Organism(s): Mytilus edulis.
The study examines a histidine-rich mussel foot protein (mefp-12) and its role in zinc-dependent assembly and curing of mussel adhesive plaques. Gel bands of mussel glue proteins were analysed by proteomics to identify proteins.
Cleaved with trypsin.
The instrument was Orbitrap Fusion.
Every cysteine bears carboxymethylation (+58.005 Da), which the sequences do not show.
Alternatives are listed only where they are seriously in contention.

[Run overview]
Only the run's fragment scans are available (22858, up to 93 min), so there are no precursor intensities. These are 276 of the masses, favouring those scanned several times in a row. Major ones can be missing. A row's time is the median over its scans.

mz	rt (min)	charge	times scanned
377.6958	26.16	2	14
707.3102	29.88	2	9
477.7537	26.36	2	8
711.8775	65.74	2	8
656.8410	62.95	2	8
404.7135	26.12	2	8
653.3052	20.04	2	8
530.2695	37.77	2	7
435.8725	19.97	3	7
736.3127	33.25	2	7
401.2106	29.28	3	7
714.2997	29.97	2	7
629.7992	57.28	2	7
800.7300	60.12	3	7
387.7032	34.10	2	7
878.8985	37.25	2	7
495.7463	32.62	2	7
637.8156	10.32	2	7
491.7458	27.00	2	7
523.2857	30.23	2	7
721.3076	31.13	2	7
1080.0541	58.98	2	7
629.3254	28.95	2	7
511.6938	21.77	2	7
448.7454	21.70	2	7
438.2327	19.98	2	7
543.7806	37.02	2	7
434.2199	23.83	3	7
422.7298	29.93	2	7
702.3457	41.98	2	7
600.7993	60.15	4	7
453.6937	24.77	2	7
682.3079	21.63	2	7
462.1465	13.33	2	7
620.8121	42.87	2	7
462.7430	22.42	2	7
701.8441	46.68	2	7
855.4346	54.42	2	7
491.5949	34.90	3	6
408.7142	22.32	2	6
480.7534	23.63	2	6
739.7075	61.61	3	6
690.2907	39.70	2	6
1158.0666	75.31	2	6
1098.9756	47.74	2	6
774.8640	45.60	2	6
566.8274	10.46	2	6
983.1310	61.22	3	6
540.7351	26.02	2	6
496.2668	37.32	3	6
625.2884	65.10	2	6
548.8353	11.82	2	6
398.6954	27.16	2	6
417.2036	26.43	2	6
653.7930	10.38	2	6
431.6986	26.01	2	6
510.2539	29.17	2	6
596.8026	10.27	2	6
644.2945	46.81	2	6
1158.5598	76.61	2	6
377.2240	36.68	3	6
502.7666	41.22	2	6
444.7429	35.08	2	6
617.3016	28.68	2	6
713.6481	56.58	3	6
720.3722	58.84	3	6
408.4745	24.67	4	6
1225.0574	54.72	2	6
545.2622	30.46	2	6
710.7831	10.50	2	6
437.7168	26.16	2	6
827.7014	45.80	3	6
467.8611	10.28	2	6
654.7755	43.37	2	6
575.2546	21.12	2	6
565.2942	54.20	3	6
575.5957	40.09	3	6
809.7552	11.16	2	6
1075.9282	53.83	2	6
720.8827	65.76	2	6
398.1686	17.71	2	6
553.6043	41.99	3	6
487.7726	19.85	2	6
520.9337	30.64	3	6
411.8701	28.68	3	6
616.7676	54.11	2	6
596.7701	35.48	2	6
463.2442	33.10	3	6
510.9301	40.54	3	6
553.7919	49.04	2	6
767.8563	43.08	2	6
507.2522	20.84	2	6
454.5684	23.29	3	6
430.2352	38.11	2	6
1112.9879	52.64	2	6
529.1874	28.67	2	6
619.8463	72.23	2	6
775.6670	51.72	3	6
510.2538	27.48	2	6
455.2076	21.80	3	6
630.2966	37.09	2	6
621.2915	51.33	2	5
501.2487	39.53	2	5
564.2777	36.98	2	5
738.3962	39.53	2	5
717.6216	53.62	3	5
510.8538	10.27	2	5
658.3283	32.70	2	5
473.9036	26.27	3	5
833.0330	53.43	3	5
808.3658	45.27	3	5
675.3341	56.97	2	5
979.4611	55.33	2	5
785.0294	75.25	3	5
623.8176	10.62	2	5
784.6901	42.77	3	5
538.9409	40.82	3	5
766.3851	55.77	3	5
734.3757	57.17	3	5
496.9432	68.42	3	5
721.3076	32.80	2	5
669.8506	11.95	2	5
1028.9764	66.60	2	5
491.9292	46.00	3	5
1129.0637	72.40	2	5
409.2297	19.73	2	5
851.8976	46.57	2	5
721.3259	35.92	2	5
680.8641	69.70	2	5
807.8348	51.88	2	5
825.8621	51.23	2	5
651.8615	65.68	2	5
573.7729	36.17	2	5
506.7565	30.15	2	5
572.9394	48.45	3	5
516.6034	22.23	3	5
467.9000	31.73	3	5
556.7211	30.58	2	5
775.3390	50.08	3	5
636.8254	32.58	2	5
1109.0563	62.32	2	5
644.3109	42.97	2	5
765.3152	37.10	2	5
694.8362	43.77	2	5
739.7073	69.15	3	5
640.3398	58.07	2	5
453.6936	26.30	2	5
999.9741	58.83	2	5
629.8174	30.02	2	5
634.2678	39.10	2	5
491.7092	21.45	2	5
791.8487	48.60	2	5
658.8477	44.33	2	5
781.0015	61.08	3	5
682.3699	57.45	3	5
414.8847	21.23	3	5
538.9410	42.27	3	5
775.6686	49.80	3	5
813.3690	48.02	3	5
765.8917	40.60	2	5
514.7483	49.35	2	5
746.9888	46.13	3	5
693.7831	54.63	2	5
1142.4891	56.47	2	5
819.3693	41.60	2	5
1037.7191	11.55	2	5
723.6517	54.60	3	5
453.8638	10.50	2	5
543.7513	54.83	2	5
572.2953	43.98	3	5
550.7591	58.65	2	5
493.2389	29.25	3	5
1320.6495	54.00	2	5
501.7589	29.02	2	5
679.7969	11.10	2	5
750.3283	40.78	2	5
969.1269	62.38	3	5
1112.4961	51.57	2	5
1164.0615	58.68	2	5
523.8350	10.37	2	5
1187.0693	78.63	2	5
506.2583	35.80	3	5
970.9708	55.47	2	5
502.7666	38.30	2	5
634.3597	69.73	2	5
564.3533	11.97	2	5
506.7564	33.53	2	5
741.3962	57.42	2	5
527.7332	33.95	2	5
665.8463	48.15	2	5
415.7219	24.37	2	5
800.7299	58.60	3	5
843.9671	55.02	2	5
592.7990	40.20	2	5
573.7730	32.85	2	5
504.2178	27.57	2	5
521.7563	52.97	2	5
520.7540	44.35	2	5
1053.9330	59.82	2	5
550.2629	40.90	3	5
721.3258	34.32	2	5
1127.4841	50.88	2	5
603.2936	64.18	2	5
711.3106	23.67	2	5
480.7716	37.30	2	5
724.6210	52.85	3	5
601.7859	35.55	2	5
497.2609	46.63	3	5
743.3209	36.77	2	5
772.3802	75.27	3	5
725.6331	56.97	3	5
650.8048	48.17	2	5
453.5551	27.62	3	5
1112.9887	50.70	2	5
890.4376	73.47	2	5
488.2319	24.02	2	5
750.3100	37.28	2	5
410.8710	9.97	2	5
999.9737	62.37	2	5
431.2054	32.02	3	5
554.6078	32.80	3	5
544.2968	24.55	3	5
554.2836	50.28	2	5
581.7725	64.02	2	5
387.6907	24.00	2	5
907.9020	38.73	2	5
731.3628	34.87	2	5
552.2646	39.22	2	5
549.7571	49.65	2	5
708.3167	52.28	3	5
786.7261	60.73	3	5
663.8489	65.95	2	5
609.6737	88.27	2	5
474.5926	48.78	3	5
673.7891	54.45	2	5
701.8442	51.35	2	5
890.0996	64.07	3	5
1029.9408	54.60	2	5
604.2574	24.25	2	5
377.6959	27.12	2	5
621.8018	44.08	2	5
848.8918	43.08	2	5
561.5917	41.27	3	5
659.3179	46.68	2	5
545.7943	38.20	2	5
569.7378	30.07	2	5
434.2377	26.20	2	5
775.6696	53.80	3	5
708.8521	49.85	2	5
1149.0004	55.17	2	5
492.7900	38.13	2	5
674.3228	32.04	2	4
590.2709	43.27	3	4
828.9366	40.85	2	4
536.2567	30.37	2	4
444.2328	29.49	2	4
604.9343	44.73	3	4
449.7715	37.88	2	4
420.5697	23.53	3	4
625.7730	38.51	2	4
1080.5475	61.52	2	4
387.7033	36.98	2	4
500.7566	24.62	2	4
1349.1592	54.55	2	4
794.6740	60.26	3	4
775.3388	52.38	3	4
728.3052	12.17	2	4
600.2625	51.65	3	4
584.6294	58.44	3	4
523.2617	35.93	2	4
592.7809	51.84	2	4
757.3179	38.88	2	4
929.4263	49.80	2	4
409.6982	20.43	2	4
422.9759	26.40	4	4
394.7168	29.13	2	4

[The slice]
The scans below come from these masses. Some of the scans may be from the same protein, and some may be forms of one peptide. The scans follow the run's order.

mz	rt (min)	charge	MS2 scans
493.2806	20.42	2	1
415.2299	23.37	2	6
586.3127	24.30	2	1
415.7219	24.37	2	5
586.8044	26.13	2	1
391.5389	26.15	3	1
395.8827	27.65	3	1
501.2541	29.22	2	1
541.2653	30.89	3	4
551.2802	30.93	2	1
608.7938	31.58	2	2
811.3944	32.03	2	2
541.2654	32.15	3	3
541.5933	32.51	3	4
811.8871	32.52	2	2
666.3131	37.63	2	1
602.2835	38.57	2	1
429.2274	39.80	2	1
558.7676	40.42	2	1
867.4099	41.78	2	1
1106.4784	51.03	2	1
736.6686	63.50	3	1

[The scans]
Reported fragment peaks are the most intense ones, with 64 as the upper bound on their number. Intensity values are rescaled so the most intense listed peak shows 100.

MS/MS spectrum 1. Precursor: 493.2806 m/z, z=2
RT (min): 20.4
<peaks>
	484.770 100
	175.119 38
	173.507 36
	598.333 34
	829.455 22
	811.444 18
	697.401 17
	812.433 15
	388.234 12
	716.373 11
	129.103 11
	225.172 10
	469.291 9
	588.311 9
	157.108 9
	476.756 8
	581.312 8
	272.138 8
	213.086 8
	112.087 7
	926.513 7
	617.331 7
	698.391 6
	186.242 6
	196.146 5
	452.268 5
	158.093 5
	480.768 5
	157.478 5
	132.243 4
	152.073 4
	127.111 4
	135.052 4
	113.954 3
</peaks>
Identified fragments: Imm-R-NH3 = 112.087 | y(1)-H2O = 157.108 | y(1)-NH3 = 158.093 | y(1) = 175.119 | y(2)-NH3 = 272.138 | y(3) = 388.234 | b(4) = 469.291 | precursor-NH3^2 = 484.770 | b(5)-NH3 = 581.312 | y(5) = 588.311 | b(5) = 598.333 | b(6) = 697.401 | y(6) = 716.373 | b(7) = 811.444 | y(7)-NH3 = 812.433 | y(7) = 829.455
Best hit: RLQAEVNR
Confidence: 99%
Also possible: none
Protein: Paramyosin (MEDL_24660, A0A8S3RM96)

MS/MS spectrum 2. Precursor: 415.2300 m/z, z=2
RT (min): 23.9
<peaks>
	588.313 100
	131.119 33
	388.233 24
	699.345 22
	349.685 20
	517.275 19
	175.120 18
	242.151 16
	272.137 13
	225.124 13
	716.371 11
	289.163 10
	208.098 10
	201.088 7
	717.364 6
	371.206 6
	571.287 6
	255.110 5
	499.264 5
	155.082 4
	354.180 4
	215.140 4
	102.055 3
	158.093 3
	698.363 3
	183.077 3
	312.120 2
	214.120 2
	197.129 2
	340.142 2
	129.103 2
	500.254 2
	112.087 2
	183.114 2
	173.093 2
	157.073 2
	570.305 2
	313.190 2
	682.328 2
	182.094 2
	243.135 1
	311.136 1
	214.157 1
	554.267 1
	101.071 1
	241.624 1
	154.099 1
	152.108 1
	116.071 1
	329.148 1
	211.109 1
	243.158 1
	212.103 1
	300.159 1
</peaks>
Relative to scan 1, this peptide measures about 156.10 Da lighter. Shared peaks include that scan's y(1), y(3), y(5) and y(6). Shifted by that mass: that scan's b(4) to 313.190 (b(3) here).
Identified fragments: Imm-Q = 101.071 | Imm-E = 102.055 | Imm-R-NH3 = 112.087 | y(1)-NH3 = 158.093 | int AE-CO = 173.093 | y(1) = 175.120 | int AE-H2O = 183.077 | int AE = 201.088 | int VN = 214.120 | a(2) = 214.157 | b(2)-NH3 = 225.124 | b(2) = 242.151 | y(2)-NH3 = 272.137 | y(2) = 289.163 | int AEV = 300.159 | int QAE-H2O = 311.136 | b(3) = 313.190 | int QAE = 329.148 | y(6)-H2O^2 = 349.685 | y(3)-NH3 = 371.206 | y(3) = 388.233 | y(4)-H2O = 499.264 | y(4)-NH3 = 500.254 | y(4) = 517.275 | y(5)-H2O = 570.305 | y(5)-NH3 = 571.287 | y(5) = 588.313 | y(6)-H2O = 698.363 | y(6)-NH3 = 699.345 | y(6) = 716.371
Best hit: LQAEVNR
Confidence: 99%
Also possible: none
Protein: Paramyosin (MEDL_24660, A0A8S3RM96)

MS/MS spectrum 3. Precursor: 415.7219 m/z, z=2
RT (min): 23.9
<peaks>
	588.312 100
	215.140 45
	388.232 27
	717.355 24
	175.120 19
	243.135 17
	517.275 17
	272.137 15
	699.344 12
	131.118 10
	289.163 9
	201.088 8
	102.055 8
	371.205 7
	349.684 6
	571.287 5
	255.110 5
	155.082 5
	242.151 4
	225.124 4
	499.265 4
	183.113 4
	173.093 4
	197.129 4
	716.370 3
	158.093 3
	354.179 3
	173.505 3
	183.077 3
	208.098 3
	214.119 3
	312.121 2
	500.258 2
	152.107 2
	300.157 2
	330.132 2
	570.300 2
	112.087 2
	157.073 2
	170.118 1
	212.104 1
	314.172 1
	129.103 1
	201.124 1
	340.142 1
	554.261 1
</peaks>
Against scan 2, the neutral mass is about 0.98 Da heavier. Recurring here: that scan's y(1), y(2), y(3), y(4) and y(5). Moved by the same mass: that scan's b(2) to 243.135, b(3) to 314.172, y(6) to 717.355.
Identified fragments: Imm-E = 102.055 | Imm-R-NH3 = 112.087 | y(1)-NH3 = 158.093 | int Q[+0.9840]A-CO = 173.093 | y(1) = 175.120 | int Q[+0.9840]A = 201.088 | int VN = 214.119 | a(2) = 215.140 | b(2)-H2O = 225.124 | b(2) = 243.135 | y(2)-NH3 = 272.137 | y(2) = 289.163 | int AEV = 300.157 | int Q[+0.9840]AE-H2O = 312.121 | b(3) = 314.172 | int Q[+0.9840]AE = 330.132 | y(3)-NH3 = 371.205 | y(3) = 388.232 | y(4)-H2O = 499.265 | y(4) = 517.275 | y(5)-H2O = 570.300 | y(5)-NH3 = 571.287 | y(5) = 588.312 | y(6)-H2O = 699.344 | y(6) = 717.355
Best hit: LQ[+0.9840]AEVNR
Confidence: 98%
Also possible: none
Protein: Paramyosin (MEDL_24660, A0A8S3RM96)

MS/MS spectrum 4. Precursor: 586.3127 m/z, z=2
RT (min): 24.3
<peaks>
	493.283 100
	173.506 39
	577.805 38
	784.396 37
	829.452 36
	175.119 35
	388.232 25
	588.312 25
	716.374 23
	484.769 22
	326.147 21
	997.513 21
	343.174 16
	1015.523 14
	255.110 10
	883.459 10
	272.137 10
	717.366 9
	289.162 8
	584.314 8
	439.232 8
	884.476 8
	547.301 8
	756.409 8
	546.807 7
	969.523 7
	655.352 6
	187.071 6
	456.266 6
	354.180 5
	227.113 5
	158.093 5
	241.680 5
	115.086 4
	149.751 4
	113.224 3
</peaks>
Relative to scan 1, this peptide measures about 186.06 Da heavier. Shared peaks include scan 1's y(1), y(3), y(5), y(6) and y(7). Moved by the same mass: scan 1's b(4) to 655.352 (b(6) here), b(5) to 784.396 (b(7) here), b(6) to 883.459 (b(8) here), b(7) to 997.513 (b(9) here).
Identified fragments: y(1)-NH3 = 158.093 | y(1) = 175.119 | b(2) = 187.071 | y(2)-NH3 = 272.137 | y(2) = 289.162 | b(3)-NH3 = 326.147 | b(3) = 343.174 | y(3) = 388.232 | b(4)-NH3 = 439.232 | y(8)-NH3^2 = 484.769 | y(8)^2 = 493.283 | precursor-NH3^2 = 577.805 | b(5) = 584.314 | y(5) = 588.312 | b(6) = 655.352 | y(6) = 716.374 | b(7) = 784.396 | y(7) = 829.452 | b(8) = 883.459 | b(9) = 997.513
Best hit: ADRLQAEVNR
Confidence: 99%
Also possible: none
Protein: Paramyosin (MEDL_24660, A0A8S3RM96)

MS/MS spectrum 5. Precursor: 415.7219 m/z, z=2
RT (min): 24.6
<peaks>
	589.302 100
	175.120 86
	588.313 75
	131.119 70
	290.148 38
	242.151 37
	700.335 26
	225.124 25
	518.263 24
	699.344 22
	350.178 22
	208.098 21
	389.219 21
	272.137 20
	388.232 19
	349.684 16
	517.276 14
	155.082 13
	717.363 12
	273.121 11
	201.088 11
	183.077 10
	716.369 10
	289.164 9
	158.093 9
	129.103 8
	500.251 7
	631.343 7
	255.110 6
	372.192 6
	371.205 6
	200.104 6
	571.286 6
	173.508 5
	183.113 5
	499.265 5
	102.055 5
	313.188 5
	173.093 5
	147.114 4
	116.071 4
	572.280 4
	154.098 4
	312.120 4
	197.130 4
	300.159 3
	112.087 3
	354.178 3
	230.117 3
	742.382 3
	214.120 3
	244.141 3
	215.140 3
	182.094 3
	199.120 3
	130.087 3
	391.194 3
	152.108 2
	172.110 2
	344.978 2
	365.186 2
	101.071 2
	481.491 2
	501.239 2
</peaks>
Relative to scan 2, this peptide measures about 0.98 Da heavier. The peaks in common include that scan's b(2), b(3) and y(1). Moved by the same mass: scan 2's y(2) to 290.148, y(3) to 389.219, y(4) to 518.263, y(5) to 589.302, y(6) to 717.363.
Identified fragments: Imm-Q = 101.071 | Imm-E = 102.055 | Imm-R-NH3 = 112.087 | y(1)-NH3 = 158.093 | int QA-CO = 172.110 | int AE-CO = 173.093 | y(1) = 175.120 | int AE-H2O = 183.077 | int QA = 200.104 | int AE = 201.088 | b(2)-NH3 = 225.124 | b(2) = 242.151 | y(2)-H2O = 272.137 | y(2)-NH3 = 273.121 | y(2) = 290.148 | int AEV = 300.159 | b(3) = 313.188 | y(6)-H2O^2 = 350.178 | y(3)-H2O = 371.205 | y(3)-NH3 = 372.192 | y(3) = 389.219 | y(4)-H2O = 500.251 | y(4)-NH3 = 501.239 | y(4) = 518.263 | y(5)-H2O = 571.286 | y(5)-NH3 = 572.280 | y(5) = 589.302 | y(6)-H2O = 699.344 | y(6)-NH3 = 700.335 | y(6) = 717.363
Best hit: LQAEVN[+0.9840]R
Confidence: 95%
Also possible: none
Protein: Paramyosin (MEDL_24660, A0A8S3RM96)

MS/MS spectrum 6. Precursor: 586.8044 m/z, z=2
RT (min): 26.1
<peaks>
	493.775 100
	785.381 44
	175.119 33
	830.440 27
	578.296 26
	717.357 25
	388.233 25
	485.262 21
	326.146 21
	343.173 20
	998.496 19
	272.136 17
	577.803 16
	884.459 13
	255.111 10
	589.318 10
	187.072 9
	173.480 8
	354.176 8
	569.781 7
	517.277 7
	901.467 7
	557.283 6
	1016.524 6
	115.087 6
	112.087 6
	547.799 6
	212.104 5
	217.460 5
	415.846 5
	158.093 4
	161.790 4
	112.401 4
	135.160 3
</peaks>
Relative to scan 4, the neutral mass is about 0.98 Da heavier. Shared peaks include that scan's b(2), b(3), y(1) and y(3). Shifted by that mass: scan 4's b(7) to 785.381, b(8) to 884.459, b(9) to 998.496, y(6) to 717.357, y(7) to 830.440.
Identified fragments: Imm-R-NH3 = 112.087 | y(1)-NH3 = 158.093 | y(1) = 175.119 | b(2) = 187.072 | y(2)-NH3 = 272.136 | b(3)-NH3 = 326.146 | b(3) = 343.173 | y(3) = 388.233 | y(8)-NH3^2 = 485.262 | y(8)^2 = 493.775 | y(4) = 517.277 | precursor-H2O^2 = 577.803 | precursor-NH3^2 = 578.296 | y(6) = 717.357 | b(7) = 785.381 | y(7) = 830.440 | b(8) = 884.459 | b(9) = 998.496
Best hit: ADRLQ[+0.9840]AEVNR
Confidence: 95%
Also possible: none
Protein: Paramyosin (MEDL_24660, A0A8S3RM96)

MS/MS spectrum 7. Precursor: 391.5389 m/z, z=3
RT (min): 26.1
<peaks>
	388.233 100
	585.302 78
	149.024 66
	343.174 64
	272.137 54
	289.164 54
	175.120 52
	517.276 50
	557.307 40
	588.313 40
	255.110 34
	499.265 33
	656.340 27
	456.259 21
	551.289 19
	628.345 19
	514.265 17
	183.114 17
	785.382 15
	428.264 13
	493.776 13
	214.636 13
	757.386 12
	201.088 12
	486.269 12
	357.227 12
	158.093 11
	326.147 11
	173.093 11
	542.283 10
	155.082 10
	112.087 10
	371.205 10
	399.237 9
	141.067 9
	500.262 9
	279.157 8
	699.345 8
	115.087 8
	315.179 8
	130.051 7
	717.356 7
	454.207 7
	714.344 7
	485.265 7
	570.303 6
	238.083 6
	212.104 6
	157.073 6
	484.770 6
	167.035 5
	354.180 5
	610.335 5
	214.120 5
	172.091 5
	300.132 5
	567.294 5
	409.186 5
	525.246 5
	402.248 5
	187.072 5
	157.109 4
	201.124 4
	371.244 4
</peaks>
The same neutral mass as scan 6, in a different charge state and at about the same time. Recurring here: scan 6's b(2), b(3), b(7), y(1), y(3), y(4), y(6) and y(8)^2.
Identified fragments: Imm-R-NH3 = 112.087 | y(1)-H2O = 157.109 | y(1)-NH3 = 158.093 | b(3)^2 = 172.091 | int Q[+0.9840]A-CO = 173.093 | y(1) = 175.120 | b(2) = 187.072 | int Q[+0.9840]A = 201.088 | int VN = 214.120 | y(2)-NH3 = 272.137 | y(2) = 289.164 | a(3) = 315.179 | b(3)-NH3 = 326.147 | b(3) = 343.174 | y(3)-NH3 = 371.205 | y(3) = 388.233 | int RLQ[+0.9840] = 399.237 | a(4) = 428.264 | b(4) = 456.259 | y(8)-H2O^2 = 484.770 | y(8)-NH3^2 = 485.265 | y(8)^2 = 493.776 | y(4)-H2O = 499.265 | int DRLQ[+0.9840] = 514.265 | y(4) = 517.276 | y(9)-H2O^2 = 542.283 | y(9)^2 = 551.289 | a(5) = 557.307 | b(5)-H2O = 567.294 | y(5)-H2O = 570.303 | b(5) = 585.302 | y(5) = 588.313 | a(6) = 628.345 | b(6) = 656.340 | y(6)-H2O = 699.345 | y(6) = 717.356 | a(7) = 757.386 | b(7) = 785.382
Best hit: ADRLQ[+0.9840]AEVNR
Confidence: 99%
Also possible: none
Protein: Paramyosin (MEDL_24660, A0A8S3RM96)

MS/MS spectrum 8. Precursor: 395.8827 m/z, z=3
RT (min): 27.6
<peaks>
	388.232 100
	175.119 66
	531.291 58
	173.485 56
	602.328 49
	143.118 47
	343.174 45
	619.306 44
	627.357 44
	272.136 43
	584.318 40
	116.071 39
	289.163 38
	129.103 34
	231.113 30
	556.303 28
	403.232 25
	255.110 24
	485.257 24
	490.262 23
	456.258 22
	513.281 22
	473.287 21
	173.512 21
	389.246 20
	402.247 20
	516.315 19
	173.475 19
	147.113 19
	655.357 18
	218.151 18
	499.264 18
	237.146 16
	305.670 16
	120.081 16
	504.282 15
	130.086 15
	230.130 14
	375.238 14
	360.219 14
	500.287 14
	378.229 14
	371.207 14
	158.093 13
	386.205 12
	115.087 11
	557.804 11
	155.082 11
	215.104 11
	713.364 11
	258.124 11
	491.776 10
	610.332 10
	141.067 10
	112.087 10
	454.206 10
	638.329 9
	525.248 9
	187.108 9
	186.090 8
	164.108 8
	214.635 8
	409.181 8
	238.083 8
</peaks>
Against scan 4, the neutral mass is about 14.02 Da heavier. The peaks in common include scan 4's b(3), b(5), b(6), y(1), y(2) and y(3). Moved by the same mass, divided by the ion's charge: that scan's y(5) to 602.328, y(8)^2 to 500.287.
Identified fragments: Imm-R-NH3 = 112.087 | y(1)-NH3 = 158.093 | y(1) = 175.119 | y(2)-NH3 = 272.136 | y(2) = 289.163 | b(3) = 343.174 | y(3)-NH3 = 371.207 | y(3) = 388.232 | b(4) = 456.258 | y(8)-NH3^2 = 491.776 | y(8)^2 = 500.287 | y(4)-H2O = 513.281 | y(4) = 531.291 | y(9)^2 = 557.804 | b(5) = 584.318 | y(5) = 602.328 | a(6) = 627.357 | b(6)-NH3 = 638.329 | b(6) = 655.357 | y(6)-NH3 = 713.364
Best hit: ADRLQAE[+14.0157]VNR
Confidence: 90%
Also possible: none
Protein: Paramyosin (MEDL_24660, A0A8S3RM96)

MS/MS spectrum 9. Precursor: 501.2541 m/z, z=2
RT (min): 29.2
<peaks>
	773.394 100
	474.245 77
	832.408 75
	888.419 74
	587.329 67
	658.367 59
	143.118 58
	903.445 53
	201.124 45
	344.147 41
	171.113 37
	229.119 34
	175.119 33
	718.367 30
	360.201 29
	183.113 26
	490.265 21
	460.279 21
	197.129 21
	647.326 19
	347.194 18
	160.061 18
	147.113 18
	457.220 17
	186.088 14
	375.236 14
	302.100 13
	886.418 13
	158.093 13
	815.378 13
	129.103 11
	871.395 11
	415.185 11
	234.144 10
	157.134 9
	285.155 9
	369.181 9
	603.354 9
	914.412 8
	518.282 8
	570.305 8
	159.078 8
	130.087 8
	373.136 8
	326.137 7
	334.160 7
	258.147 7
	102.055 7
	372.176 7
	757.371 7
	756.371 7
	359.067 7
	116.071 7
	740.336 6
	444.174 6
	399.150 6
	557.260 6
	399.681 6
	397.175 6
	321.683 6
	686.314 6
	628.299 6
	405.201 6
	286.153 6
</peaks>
Identified fragments: y(1)-NH3 = 158.093 | y(1) = 175.119 | int GQ = 186.088 | a(2) = 201.124 | b(2) = 229.119 | int LNG = 285.155 | y(2)-NH3 = 286.153 | int DDA = 302.100 | b(3)-H2O = 326.137 | b(3) = 344.147 | y(3) = 360.201 | b(4)-H2O = 397.175 | b(4) = 415.185 | y(4)-NH3 = 457.220 | y(4) = 474.245 | y(5)-NH3 = 570.305 | y(5) = 587.329 | y(6) = 658.367 | y(7)-NH3 = 756.371 | y(7) = 773.394 | y(8)-NH3 = 871.395 | y(8) = 888.419
Best hit: LDDALNGQR
Confidence: 99%
Also possible: none
Protein: Paramyosin (MEDL_24660, A0A8S3RM96)

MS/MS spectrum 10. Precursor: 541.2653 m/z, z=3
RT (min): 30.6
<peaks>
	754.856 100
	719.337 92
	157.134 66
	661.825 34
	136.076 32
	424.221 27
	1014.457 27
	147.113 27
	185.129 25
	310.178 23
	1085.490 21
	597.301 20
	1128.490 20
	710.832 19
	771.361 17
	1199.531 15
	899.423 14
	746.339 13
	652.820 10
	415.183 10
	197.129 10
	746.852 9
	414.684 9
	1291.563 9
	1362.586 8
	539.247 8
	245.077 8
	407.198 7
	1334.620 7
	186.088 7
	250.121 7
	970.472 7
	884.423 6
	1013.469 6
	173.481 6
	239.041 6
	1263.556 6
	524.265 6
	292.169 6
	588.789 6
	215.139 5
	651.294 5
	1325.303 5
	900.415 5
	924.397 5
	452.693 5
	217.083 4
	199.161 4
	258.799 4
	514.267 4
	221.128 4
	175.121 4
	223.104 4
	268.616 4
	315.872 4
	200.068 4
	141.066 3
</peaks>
Identified fragments: Imm-Y = 136.076 | y(1) = 147.113 | a(2) = 157.134 | b(2) = 185.129 | int DE-CO = 217.083 | int DE = 245.077 | y(2)-H2O = 292.169 | y(2) = 310.178 | y(3)-NH3 = 407.198 | y(3) = 424.221 | int DELR = 514.267 | y(4) = 539.247 | y(9)-NH3^2 = 588.789 | y(9)^2 = 597.301 | y(10)-H2O^2 = 652.820 | y(10)^2 = 661.825 | y(11)-NH3^2 = 710.832 | y(11)^2 = 719.337 | y(12)-NH3^2 = 746.339 | y(12)^2 = 754.856
Best hit: LADELRQEQDNYK
Confidence: 99%
Also possible: none
Protein: Paramyosin (MEDL_24660, A0A8S3RM96)

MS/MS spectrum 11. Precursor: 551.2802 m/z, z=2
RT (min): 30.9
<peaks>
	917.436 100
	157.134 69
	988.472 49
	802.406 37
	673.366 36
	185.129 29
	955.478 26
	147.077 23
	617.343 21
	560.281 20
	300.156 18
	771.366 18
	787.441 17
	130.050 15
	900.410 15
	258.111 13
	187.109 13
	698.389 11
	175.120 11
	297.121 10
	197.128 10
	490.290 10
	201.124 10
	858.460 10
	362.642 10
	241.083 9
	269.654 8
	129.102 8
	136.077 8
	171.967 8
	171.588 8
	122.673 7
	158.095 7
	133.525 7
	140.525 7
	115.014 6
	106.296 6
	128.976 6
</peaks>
Identified fragments: y(1)-NH3 = 130.050 | y(1) = 147.077 | a(2) = 157.134 | b(2) = 185.129 | y(2)-H2O = 258.111 | b(3) = 300.156 | y(4) = 560.281 | y(5) = 673.366 | b(6) = 698.389 | y(6) = 802.406 | y(7)-NH3 = 900.410 | y(7) = 917.436 | b(8) = 955.478 | y(8) = 988.472
Best hit: LADELRQEQ
Confidence: 99%
Also possible: none
Protein: Paramyosin (MEDL_24660, A0A8S3RM96)

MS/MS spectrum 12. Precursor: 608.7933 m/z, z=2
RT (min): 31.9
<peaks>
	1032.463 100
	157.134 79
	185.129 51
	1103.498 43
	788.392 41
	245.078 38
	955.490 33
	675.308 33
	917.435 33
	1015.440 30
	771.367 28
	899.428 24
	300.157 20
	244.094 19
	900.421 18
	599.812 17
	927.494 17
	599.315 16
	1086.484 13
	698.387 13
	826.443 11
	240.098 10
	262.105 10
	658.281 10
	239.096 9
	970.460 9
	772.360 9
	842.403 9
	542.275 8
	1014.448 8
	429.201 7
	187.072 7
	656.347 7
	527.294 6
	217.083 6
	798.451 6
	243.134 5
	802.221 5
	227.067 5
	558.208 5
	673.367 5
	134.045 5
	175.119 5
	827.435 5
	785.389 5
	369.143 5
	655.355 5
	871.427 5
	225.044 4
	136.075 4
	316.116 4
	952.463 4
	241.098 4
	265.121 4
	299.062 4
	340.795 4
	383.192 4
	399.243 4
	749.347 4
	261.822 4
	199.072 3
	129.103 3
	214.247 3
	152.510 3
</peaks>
Compared with scan 11, the neutral mass is about 115.03 Da heavier. Shared peaks include that scan's b(2), b(3), b(6) and b(8). Shifted by that mass: that scan's y(1) to 262.105 (y(2) here), y(4) to 675.308 (y(5) here), y(5) to 788.392 (y(6) here), y(6) to 917.435 (y(7) here), y(7) to 1032.463 (y(8) here).
Identified fragments: y(1) = 134.045 | a(2) = 157.134 | b(2) = 185.129 | int AD = 187.072 | int EL = 243.134 | y(2)-H2O = 244.094 | y(2)-NH3 = 245.078 | y(2) = 262.105 | b(3) = 300.157 | int ADE = 316.116 | b(4) = 429.201 | int ELRQ = 527.294 | y(5)-NH3 = 658.281 | y(5) = 675.308 | b(6) = 698.387 | y(6)-NH3 = 771.367 | y(6) = 788.392 | a(7) = 798.451 | b(7) = 826.443 | y(7)-H2O = 899.428 | y(7) = 917.435 | a(8) = 927.494 | b(8) = 955.490 | y(8)-H2O = 1014.448 | y(8)-NH3 = 1015.440 | y(8) = 1032.463 | y(9)-NH3 = 1086.484 | y(9) = 1103.498
Best hit: LADELRQEQD
Confidence: 99%
Also possible: none
Protein: Paramyosin (MEDL_24660, A0A8S3RM96)

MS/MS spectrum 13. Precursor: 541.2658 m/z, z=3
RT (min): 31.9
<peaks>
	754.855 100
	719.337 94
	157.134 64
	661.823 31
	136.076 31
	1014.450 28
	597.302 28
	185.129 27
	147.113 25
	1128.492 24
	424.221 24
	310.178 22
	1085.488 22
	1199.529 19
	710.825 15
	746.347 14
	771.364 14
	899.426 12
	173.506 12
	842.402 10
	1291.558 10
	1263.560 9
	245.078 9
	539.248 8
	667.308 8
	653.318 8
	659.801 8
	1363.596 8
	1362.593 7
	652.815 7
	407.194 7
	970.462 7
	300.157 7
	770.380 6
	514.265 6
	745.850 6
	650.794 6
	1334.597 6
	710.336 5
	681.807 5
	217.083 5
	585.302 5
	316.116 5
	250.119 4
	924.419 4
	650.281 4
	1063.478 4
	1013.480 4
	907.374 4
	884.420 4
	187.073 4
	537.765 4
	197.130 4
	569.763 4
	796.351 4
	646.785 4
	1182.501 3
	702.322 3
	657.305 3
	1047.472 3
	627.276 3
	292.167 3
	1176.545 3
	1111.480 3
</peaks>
The same precursor as scan 10. The peaks in common include scan 10's y(1), y(2), y(3), y(4), y(9)^2, y(10)^2, y(11)^2 and y(12)^2.
Identified fragments: Imm-Y = 136.076 | y(1) = 147.113 | a(2) = 157.134 | b(2) = 185.129 | int AD = 187.073 | int DE-CO = 217.083 | int DE = 245.078 | y(2)-H2O = 292.167 | b(3) = 300.157 | y(2) = 310.178 | int ADE = 316.116 | y(3)-NH3 = 407.194 | y(3) = 424.221 | int DELR = 514.265 | y(4) = 539.248 | y(9)^2 = 597.302 | y(5)-NH3 = 650.281 | y(10)-H2O^2 = 652.815 | y(10)-H2O^2+i = 653.318 | y(10)^2 = 661.823 | y(5) = 667.308 | y(11)-H2O^2 = 710.336 | y(11)-NH3^2 = 710.825 | y(11)^2 = 719.337 | y(12)-H2O^2 = 745.850 | y(12)-NH3^2 = 746.347 | y(12)^2 = 754.855 | y(6) = 796.351 | y(7) = 924.419 | y(8)-NH3 = 1063.478
Best hit: LADELRQEQDNYK
Confidence: 99%
Also possible: none
Protein: Paramyosin (MEDL_24660, A0A8S3RM96)

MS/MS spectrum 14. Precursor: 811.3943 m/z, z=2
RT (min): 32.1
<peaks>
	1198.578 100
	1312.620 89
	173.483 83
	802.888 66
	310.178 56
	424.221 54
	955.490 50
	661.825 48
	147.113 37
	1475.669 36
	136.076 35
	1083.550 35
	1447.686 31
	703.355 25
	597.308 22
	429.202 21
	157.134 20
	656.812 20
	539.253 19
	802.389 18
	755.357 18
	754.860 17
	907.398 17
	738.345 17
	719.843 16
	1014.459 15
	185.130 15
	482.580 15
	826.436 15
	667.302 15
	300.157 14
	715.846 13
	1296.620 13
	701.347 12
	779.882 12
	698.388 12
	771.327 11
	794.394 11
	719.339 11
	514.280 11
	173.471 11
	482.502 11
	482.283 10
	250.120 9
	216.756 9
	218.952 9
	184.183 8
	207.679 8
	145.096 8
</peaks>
The same neutral mass as scan 10, at another charge, but 2 min later. Recurring here: that scan's y(1), y(2), y(3), y(4), y(9)^2, y(10)^2, y(11)^2 and y(12)^2.
Identified fragments: Imm-Y = 136.076 | y(1) = 147.113 | a(2) = 157.134 | b(2) = 185.130 | b(3) = 300.157 | y(2) = 310.178 | y(3) = 424.221 | b(4) = 429.202 | y(4) = 539.253 | y(9)^2 = 597.308 | b(11)^2 = 656.812 | y(10)^2 = 661.825 | y(5) = 667.302 | b(6) = 698.388 | y(11)^2 = 719.339 | y(11)^2+i = 719.843 | b(12)^2 = 738.345 | y(12)^2 = 754.860 | y(12)^2+i = 755.357 | precursor-H2O^2 = 802.389 | precursor-NH3^2 = 802.888 | b(8) = 955.490 | b(9) = 1083.550 | b(10) = 1198.578 | b(11) = 1312.620
Best hit: LADELRQEQDNYK
Confidence: 99%
Also possible: none
Protein: Paramyosin (MEDL_24660, A0A8S3RM96)

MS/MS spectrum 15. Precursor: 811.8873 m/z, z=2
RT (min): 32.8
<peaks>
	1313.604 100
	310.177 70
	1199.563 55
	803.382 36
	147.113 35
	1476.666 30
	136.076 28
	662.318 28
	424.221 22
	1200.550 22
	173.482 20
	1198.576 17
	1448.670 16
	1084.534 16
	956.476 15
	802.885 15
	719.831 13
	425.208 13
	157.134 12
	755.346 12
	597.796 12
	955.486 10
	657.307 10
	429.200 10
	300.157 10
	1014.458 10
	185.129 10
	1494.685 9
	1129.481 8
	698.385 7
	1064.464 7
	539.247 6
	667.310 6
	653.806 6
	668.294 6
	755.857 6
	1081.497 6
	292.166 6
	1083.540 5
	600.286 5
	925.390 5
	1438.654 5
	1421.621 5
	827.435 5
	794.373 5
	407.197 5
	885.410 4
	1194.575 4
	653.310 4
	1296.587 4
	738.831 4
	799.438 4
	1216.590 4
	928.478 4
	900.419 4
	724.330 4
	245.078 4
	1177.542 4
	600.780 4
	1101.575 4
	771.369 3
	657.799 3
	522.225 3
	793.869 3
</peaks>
Relative to scan 13, this peptide measures about 0.98 Da heavier. Recurring here: scan 13's b(2), b(3), y(1), y(2), y(3), y(4) and y(5). Moved by the same mass, divided by the ion's charge: scan 13's y(7) to 925.390, y(9)^2 to 597.796, y(10)^2 to 662.318, y(11)^2 to 719.831, y(12)^2 to 755.346.
Identified fragments: Imm-Y = 136.076 | y(1) = 147.113 | a(2) = 157.134 | b(2) = 185.129 | int DE = 245.078 | y(2)-H2O = 292.166 | b(3) = 300.157 | y(2) = 310.177 | y(3)-NH3 = 407.197 | y(3) = 424.221 | b(4) = 429.200 | y(4)-NH3 = 522.225 | y(4) = 539.247 | y(9)^2 = 597.796 | b(10)^2 = 600.286 | y(10)-H2O^2 = 653.310 | y(10)-NH3^2 = 653.806 | b(11)^2 = 657.307 | y(10)^2 = 662.318 | y(5) = 667.310 | b(6) = 698.385 | y(11)^2 = 719.831 | b(12)^2 = 738.831 | y(12)^2 = 755.346 | a(7) = 799.438 | precursor-H2O^2 = 802.885 | precursor-NH3^2 = 803.382 | b(7) = 827.435 | y(7) = 925.390 | a(8) = 928.478 | b(8) = 956.476 | y(8)-NH3 = 1064.464 | y(8) = 1081.497 | b(9) = 1084.534 | y(9)-NH3 = 1177.542 | y(9) = 1194.575 | b(10) = 1199.563 | b(11)-NH3 = 1296.587 | b(11) = 1313.604 | y(11)-NH3 = 1421.621 | y(11) = 1438.654 | a(12) = 1448.670 | b(12) = 1476.666
Best hit: LADELRQ[+0.9840]EQDNYK
Confidence: 80%
Also possible: LADELRQEQ[+0.9840]DNYK, 15%
Protein: Paramyosin (MEDL_24660, A0A8S3RM96)

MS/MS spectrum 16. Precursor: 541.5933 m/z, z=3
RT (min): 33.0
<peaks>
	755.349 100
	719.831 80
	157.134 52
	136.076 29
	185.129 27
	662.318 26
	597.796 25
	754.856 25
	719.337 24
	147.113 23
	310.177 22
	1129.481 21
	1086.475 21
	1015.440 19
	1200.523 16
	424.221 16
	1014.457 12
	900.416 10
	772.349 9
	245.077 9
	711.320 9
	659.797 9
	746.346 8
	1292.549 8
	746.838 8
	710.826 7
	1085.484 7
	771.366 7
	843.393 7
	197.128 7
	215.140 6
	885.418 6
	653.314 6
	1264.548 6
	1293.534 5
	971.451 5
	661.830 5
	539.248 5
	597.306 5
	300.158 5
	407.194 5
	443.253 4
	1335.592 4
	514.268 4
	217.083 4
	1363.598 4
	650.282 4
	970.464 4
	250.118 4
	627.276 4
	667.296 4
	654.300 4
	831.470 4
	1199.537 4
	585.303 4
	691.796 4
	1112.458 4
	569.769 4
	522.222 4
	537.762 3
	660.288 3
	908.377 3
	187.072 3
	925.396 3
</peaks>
Against scan 13, the neutral mass is about 0.98 Da heavier. The peaks in common include scan 13's b(2), b(3), y(1), y(2), y(3), y(4) and y(5). Shifted by that mass, divided by the ion's charge: that scan's y(7) to 925.396, y(9)^2 to 597.796, y(10)^2 to 662.318, y(11)^2 to 719.831, y(12)^2 to 755.349.
Identified fragments: Imm-Y = 136.076 | y(1) = 147.113 | a(2) = 157.134 | b(2) = 185.129 | int AD = 187.072 | int DE-CO = 217.083 | int DE = 245.077 | b(3) = 300.158 | y(2) = 310.177 | y(3)-NH3 = 407.194 | y(3) = 424.221 | int DELR = 514.268 | y(4)-NH3 = 522.222 | y(4) = 539.248 | y(9)^2 = 597.796 | y(5)-NH3 = 650.282 | y(10)-H2O^2 = 653.314 | y(10)^2 = 662.318 | y(5) = 667.296 | y(11)-H2O^2 = 710.826 | y(11)-NH3^2 = 711.320 | y(11)^2 = 719.831 | y(12)-H2O^2 = 746.346 | y(12)-NH3^2 = 746.838 | y(12)^2 = 755.349 | y(7)-NH3 = 908.377 | y(7) = 925.396 | b(10) = 1199.537
Best hit: LADELRQ[+0.9840]EQDNYK
Confidence: 65%
Also possible: LADELRQEQ[+0.9840]DNYK, 30%
Protein: Paramyosin (MEDL_24660, A0A8S3RM96)

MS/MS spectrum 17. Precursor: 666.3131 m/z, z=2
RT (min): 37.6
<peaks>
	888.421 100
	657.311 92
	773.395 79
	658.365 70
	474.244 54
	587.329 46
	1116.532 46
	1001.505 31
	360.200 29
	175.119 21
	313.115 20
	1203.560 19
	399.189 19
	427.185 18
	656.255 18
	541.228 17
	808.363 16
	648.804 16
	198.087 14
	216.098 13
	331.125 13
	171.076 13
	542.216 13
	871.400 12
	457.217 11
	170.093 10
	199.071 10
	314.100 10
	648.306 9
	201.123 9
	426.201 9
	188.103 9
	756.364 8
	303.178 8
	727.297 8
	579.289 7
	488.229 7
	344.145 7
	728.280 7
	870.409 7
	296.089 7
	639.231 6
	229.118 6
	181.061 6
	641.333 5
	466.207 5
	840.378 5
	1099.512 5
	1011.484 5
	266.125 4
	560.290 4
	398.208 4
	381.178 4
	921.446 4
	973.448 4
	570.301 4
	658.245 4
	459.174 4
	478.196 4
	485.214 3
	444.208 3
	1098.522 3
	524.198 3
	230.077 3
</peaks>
Against scan 9, the neutral mass is about 330.12 Da heavier. Shared peaks include that scan's y(1), y(3), y(4), y(5), y(6), y(7) and y(8).
Identified fragments: y(1) = 175.119 | a(2) = 188.103 | b(2)-H2O = 198.087 | b(2)-NH3 = 199.071 | int DL-CO = 201.123 | b(2) = 216.098 | int DL = 229.118 | y(2) = 303.178 | b(3)-H2O = 313.115 | b(3)-NH3 = 314.100 | b(3) = 331.125 | int DLD = 344.145 | y(3) = 360.200 | b(4)-H2O = 426.201 | b(4)-NH3 = 427.185 | b(4) = 444.208 | y(4)-NH3 = 457.217 | int DLDD = 459.174 | y(4) = 474.244 | b(5)-H2O = 541.228 | b(5)-NH3 = 542.216 | y(5)-NH3 = 570.301 | y(5) = 587.329 | y(6)-NH3 = 641.333 | b(6)-H2O = 656.255 | precursor-H2O^2 = 657.311 | y(6) = 658.365 | b(7)-H2O = 727.297 | b(7)-NH3 = 728.280 | y(7)-NH3 = 756.364 | y(7) = 773.395 | b(8)-H2O = 840.378 | y(8)-H2O = 870.409 | y(8)-NH3 = 871.400 | y(8) = 888.421 | y(9) = 1001.505 | y(10)-H2O = 1098.522 | y(10)-NH3 = 1099.512 | y(10) = 1116.532 | y(11) = 1203.560
Best hit: QSDLDDALNGQR
Confidence: 99%
Also possible: none
Protein: Paramyosin (MEDL_24660, A0A8S3RM96)

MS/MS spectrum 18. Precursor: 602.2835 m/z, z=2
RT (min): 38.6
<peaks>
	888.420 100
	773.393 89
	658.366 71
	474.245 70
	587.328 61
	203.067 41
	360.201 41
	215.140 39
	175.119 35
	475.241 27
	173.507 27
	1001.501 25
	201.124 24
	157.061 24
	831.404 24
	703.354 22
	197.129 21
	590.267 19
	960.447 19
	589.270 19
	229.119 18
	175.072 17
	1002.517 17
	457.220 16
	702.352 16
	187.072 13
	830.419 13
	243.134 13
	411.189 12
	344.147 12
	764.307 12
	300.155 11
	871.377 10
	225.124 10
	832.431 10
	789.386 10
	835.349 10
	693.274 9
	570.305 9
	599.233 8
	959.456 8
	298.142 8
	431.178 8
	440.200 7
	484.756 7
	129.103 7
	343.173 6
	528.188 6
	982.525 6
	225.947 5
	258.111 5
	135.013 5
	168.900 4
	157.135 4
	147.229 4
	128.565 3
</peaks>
Against scan 17, this peptide measures about 128.06 Da lighter. Recurring here: scan 17's y(1), y(3), y(4), y(5), y(6), y(7), y(8) and y(9). Shifted by that mass: scan 17's b(3) to 203.067 (b(2) here).
Identified fragments: a(2) = 175.072 | y(1) = 175.119 | int DA = 187.072 | int DL-CO = 201.124 | b(2) = 203.067 | int DL = 229.119 | b(3)-H2O = 298.142 | int DAL = 300.155 | y(3)-NH3 = 343.173 | int DLD = 344.147 | y(3) = 360.201 | b(4) = 431.178 | y(4)-NH3 = 457.220 | y(4) = 474.245 | y(5)-NH3 = 570.305 | y(5) = 587.328 | b(6)-H2O = 599.233 | y(6) = 658.366 | y(7) = 773.393 | y(8) = 888.420 | y(9) = 1001.501
Best hit: SDLDDALNGQR
Confidence: 99%
Also possible: none
Protein: Paramyosin (MEDL_24660, A0A8S3RM96)

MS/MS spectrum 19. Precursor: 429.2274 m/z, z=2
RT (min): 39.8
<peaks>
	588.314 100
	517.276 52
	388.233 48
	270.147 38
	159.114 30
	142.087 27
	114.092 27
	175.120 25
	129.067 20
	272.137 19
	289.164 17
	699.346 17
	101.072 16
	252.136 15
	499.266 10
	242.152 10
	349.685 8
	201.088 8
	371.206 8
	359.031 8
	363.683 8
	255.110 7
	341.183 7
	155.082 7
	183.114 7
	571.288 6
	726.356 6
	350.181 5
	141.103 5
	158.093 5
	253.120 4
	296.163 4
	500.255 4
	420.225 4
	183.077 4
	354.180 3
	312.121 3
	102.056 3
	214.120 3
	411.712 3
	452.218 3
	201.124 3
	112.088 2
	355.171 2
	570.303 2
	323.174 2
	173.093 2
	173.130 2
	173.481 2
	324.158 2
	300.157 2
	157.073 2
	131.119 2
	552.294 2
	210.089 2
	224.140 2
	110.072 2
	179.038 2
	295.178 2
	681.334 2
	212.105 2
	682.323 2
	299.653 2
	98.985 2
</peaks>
Against scan 2, this peptide measures about 27.99 Da heavier. Shared peaks include that scan's y(1), y(2), y(3), y(4) and y(5). Moved by the same mass: scan 2's b(2) to 270.147, b(3) to 341.183.
Identified fragments: Imm-Q = 101.072 | Imm-E = 102.056 | Imm-R-NH3 = 112.088 | a(1) = 114.092 | b(1) = 142.087 | y(1)-NH3 = 158.093 | int AE-CO = 173.093 | y(1) = 175.120 | int AE-H2O = 183.077 | int AE = 201.088 | int VN = 214.120 | a(2) = 242.152 | b(2)-H2O = 252.136 | b(2)-NH3 = 253.120 | b(2) = 270.147 | y(2)-NH3 = 272.137 | y(2) = 289.164 | int AEV = 300.157 | b(3)-H2O = 323.174 | b(3)-NH3 = 324.158 | b(3) = 341.183 | y(6)-H2O^2 = 349.685 | y(6)-NH3^2 = 350.181 | y(3)-NH3 = 371.206 | y(3) = 388.233 | precursor-H2O^2 = 420.225 | b(4)-H2O = 452.218 | y(4)-H2O = 499.266 | y(4) = 517.276 | y(5)-H2O = 570.303 | y(5)-NH3 = 571.288 | y(5) = 588.314 | y(6)-NH3 = 699.346
Best hit: [+27.9949]-LQAEVNR
Confidence: 80%
Also possible: anything else, 20%
Protein: Paramyosin (MEDL_24660, A0A8S3RM96), if the peptide is right

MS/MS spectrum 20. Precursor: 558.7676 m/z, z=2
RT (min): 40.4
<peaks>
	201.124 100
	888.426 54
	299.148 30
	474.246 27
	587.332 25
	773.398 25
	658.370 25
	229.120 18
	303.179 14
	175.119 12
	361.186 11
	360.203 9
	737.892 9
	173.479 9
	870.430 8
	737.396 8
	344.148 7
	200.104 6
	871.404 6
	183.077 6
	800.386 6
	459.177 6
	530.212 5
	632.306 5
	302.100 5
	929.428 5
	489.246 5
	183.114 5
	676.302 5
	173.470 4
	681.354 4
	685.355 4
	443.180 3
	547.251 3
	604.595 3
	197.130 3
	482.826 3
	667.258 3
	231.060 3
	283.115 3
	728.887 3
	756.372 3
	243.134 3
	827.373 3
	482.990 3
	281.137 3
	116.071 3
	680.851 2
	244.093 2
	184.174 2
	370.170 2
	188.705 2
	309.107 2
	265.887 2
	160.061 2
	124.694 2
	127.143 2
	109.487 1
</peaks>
Compared with scan 18, this peptide measures about 87.03 Da lighter. Recurring here: scan 18's y(1), y(3), y(4), y(5), y(6), y(7) and y(8). Shifted by that mass: scan 18's b(4) to 344.148 (b(3) here).
Identified fragments: y(1) = 175.119 | a(2) = 201.124 | b(2) = 229.120 | int DDA = 302.100 | y(2) = 303.179 | b(3) = 344.148 | y(3) = 360.203 | b(4) = 459.177 | y(4) = 474.246 | b(5) = 530.212 | y(5) = 587.332 | y(6) = 658.370 | y(7)-NH3 = 756.372 | y(7) = 773.398 | y(8)-NH3 = 871.404 | y(8) = 888.426
Best hit: DLDDALNGQR
Confidence: 99%
Also possible: none
Protein: Paramyosin (MEDL_24660, A0A8S3RM96)

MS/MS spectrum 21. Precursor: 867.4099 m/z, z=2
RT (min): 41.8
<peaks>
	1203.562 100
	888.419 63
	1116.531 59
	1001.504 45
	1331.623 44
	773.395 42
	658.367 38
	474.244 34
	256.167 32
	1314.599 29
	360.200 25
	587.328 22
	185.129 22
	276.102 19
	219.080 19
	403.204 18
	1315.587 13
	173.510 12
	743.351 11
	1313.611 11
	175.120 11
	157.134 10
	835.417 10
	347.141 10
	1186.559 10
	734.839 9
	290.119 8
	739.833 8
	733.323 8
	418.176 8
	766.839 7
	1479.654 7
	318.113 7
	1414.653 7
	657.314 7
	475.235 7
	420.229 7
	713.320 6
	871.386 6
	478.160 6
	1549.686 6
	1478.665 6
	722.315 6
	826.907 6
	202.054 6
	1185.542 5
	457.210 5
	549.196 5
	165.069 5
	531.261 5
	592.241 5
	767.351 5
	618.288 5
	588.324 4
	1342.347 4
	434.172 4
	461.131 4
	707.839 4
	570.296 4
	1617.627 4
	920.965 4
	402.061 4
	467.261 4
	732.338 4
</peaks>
Against scan 17, this peptide measures about 402.19 Da heavier. Recurring here: that scan's y(4), y(5), y(6), y(7), y(8), y(9), y(10) and y(11). Moved by the same mass: that scan's b(2) to 618.288 (b(6) here), b(3) to 733.323 (b(7) here).
Identified fragments: a(2) = 157.134 | y(1) = 175.120 | b(2) = 185.129 | int AM[+15.9949] = 219.080 | b(3) = 256.167 | int M[+15.9949]Q = 276.102 | int AAM[+15.9949] = 290.119 | int AM[+15.9949]Q = 347.141 | y(3) = 360.200 | b(4) = 403.204 | int AAM[+15.9949]Q = 418.176 | int AM[+15.9949]QS = 434.172 | b(5)-CH4SO = 467.261 | y(4) = 474.244 | int M[+15.9949]QSD = 478.160 | b(5) = 531.261 | y(5)-NH3 = 570.296 | y(5) = 587.328 | b(6) = 618.288 | y(12)-H2O^2 = 657.314 | y(6) = 658.367 | y(13)-CH4SO^2 = 707.839 | b(7) = 733.323 | y(13)^2 = 739.833 | y(14)-NH3^2 = 766.839 | y(7) = 773.395 | precursor-CH4SO^2 = 835.417 | y(8)-NH3 = 871.386 | y(8) = 888.419 | y(9) = 1001.504 | y(10) = 1116.531 | y(11)-H2O = 1185.542 | y(11) = 1203.562 | y(12)-H2O = 1313.611 | y(12)-NH3 = 1314.599 | y(12) = 1331.623 | y(13)-CH4SO = 1414.653 | y(13) = 1478.665 | y(14) = 1549.686
Best hit: IAAM[+15.9949]QSDLDDALNGQR
Confidence: 99%
Also possible: none
Protein: Paramyosin (MEDL_24660, A0A8S3RM96)

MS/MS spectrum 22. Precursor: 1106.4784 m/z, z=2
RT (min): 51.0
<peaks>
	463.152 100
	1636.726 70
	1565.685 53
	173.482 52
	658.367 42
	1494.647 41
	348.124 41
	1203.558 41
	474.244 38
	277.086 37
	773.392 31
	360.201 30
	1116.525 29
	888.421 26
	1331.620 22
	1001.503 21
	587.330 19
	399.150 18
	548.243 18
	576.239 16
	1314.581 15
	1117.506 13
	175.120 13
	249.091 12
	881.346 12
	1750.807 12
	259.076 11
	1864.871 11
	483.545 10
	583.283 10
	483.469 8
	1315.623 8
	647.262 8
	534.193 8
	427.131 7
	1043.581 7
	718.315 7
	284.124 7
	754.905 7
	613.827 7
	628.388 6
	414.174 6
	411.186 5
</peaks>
Compared with scan 21, the neutral mass is about 478.14 Da heavier. Shared peaks include scan 21's y(5), y(6), y(7), y(8), y(9), y(10), y(11) and y(12). Shifted by that mass: that scan's b(4) to 881.346 (b(8) here).
Identified fragments: y(1) = 175.120 | a(2) = 249.091 | b(2)-H2O = 259.076 | b(2) = 277.086 | b(3)-CH4SO = 284.124 | b(3) = 348.124 | y(3) = 360.201 | b(4)-CH4SO = 399.150 | b(4) = 463.152 | y(4) = 474.244 | a(5) = 548.243 | b(5) = 576.239 | y(5) = 587.330 | y(6) = 658.367 | b(7) = 718.315 | y(7) = 773.392 | b(8) = 881.346 | y(8) = 888.421 | y(9) = 1001.503 | y(10) = 1116.525 | y(11) = 1203.558 | y(12)-NH3 = 1314.581 | y(12) = 1331.620 | y(13) = 1494.647 | y(14) = 1565.685 | y(15) = 1636.726
Best hit: M[+15.9949]EADIAAM[+31.9898]QSDLDDALNGQR
Confidence: 90%
Also possible: none
Protein: Paramyosin (MEDL_24660, A0A8S3RM96)

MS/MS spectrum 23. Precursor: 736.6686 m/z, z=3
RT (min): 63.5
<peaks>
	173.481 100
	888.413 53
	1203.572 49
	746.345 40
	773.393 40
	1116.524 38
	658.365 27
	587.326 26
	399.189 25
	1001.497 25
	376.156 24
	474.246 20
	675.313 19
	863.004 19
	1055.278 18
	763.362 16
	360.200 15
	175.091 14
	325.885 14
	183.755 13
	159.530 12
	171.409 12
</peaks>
Identified fragments: none made
Best hit: no peptide assigned

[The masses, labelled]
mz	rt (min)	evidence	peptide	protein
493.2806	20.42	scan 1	RLQAEVNR	Paramyosin (A0A8S3RM96)
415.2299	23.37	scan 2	LQAEVNR	Paramyosin (A0A8S3RM96)
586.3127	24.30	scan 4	ADRLQAEVNR	Paramyosin (A0A8S3RM96)
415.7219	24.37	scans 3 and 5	LQ[+0.9840]AEVNR	Paramyosin (A0A8S3RM96)
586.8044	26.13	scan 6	ADRLQ[+0.9840]AEVNR	Paramyosin (A0A8S3RM96)
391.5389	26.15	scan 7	ADRLQ[+0.9840]AEVNR	Paramyosin (A0A8S3RM96)
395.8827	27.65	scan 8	ADRLQAE[+14.0157]VNR	Paramyosin (A0A8S3RM96)
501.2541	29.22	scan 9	LDDALNGQR	Paramyosin (A0A8S3RM96)
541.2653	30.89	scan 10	LADELRQEQDNYK	Paramyosin (A0A8S3RM96)
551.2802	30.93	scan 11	LADELRQEQ	Paramyosin (A0A8S3RM96)
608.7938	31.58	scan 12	LADELRQEQD	Paramyosin (A0A8S3RM96)
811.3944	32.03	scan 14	LADELRQEQDNYK	Paramyosin (A0A8S3RM96)
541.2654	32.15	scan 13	LADELRQEQDNYK	Paramyosin (A0A8S3RM96)
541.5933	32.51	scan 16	LADELRQ[+0.9840]EQDNYK (site uncertain)	Paramyosin (A0A8S3RM96)
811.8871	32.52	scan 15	LADELRQ[+0.9840]EQDNYK (site uncertain)	Paramyosin (A0A8S3RM96)
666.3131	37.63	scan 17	QSDLDDALNGQR	Paramyosin (A0A8S3RM96)
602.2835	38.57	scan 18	SDLDDALNGQR	Paramyosin (A0A8S3RM96)
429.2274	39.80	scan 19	[+27.9949]-LQAEVNR (uncertain)	Paramyosin (A0A8S3RM96), if the peptide is right
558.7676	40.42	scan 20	DLDDALNGQR	Paramyosin (A0A8S3RM96)
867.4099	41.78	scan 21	IAAM[+15.9949]QSDLDDALNGQR	Paramyosin (A0A8S3RM96)
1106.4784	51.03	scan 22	M[+15.9949]EADIAAM[+31.9898]QSDLDDALNGQR	Paramyosin (A0A8S3RM96)
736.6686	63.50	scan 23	no label	-

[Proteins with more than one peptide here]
- Scans 1, 2, 3, 4, 5, 6, 7, 8, 9, 10, 11, 12, 13, 14, 15, 16, 17, 18, 20, 21 and 22: 12 peptides of Paramyosin (MEDL_24660, A0A8S3RM96). These scans cover residues 657-676 and 682-704 of its 869 residues. Scan 19 may belong here too.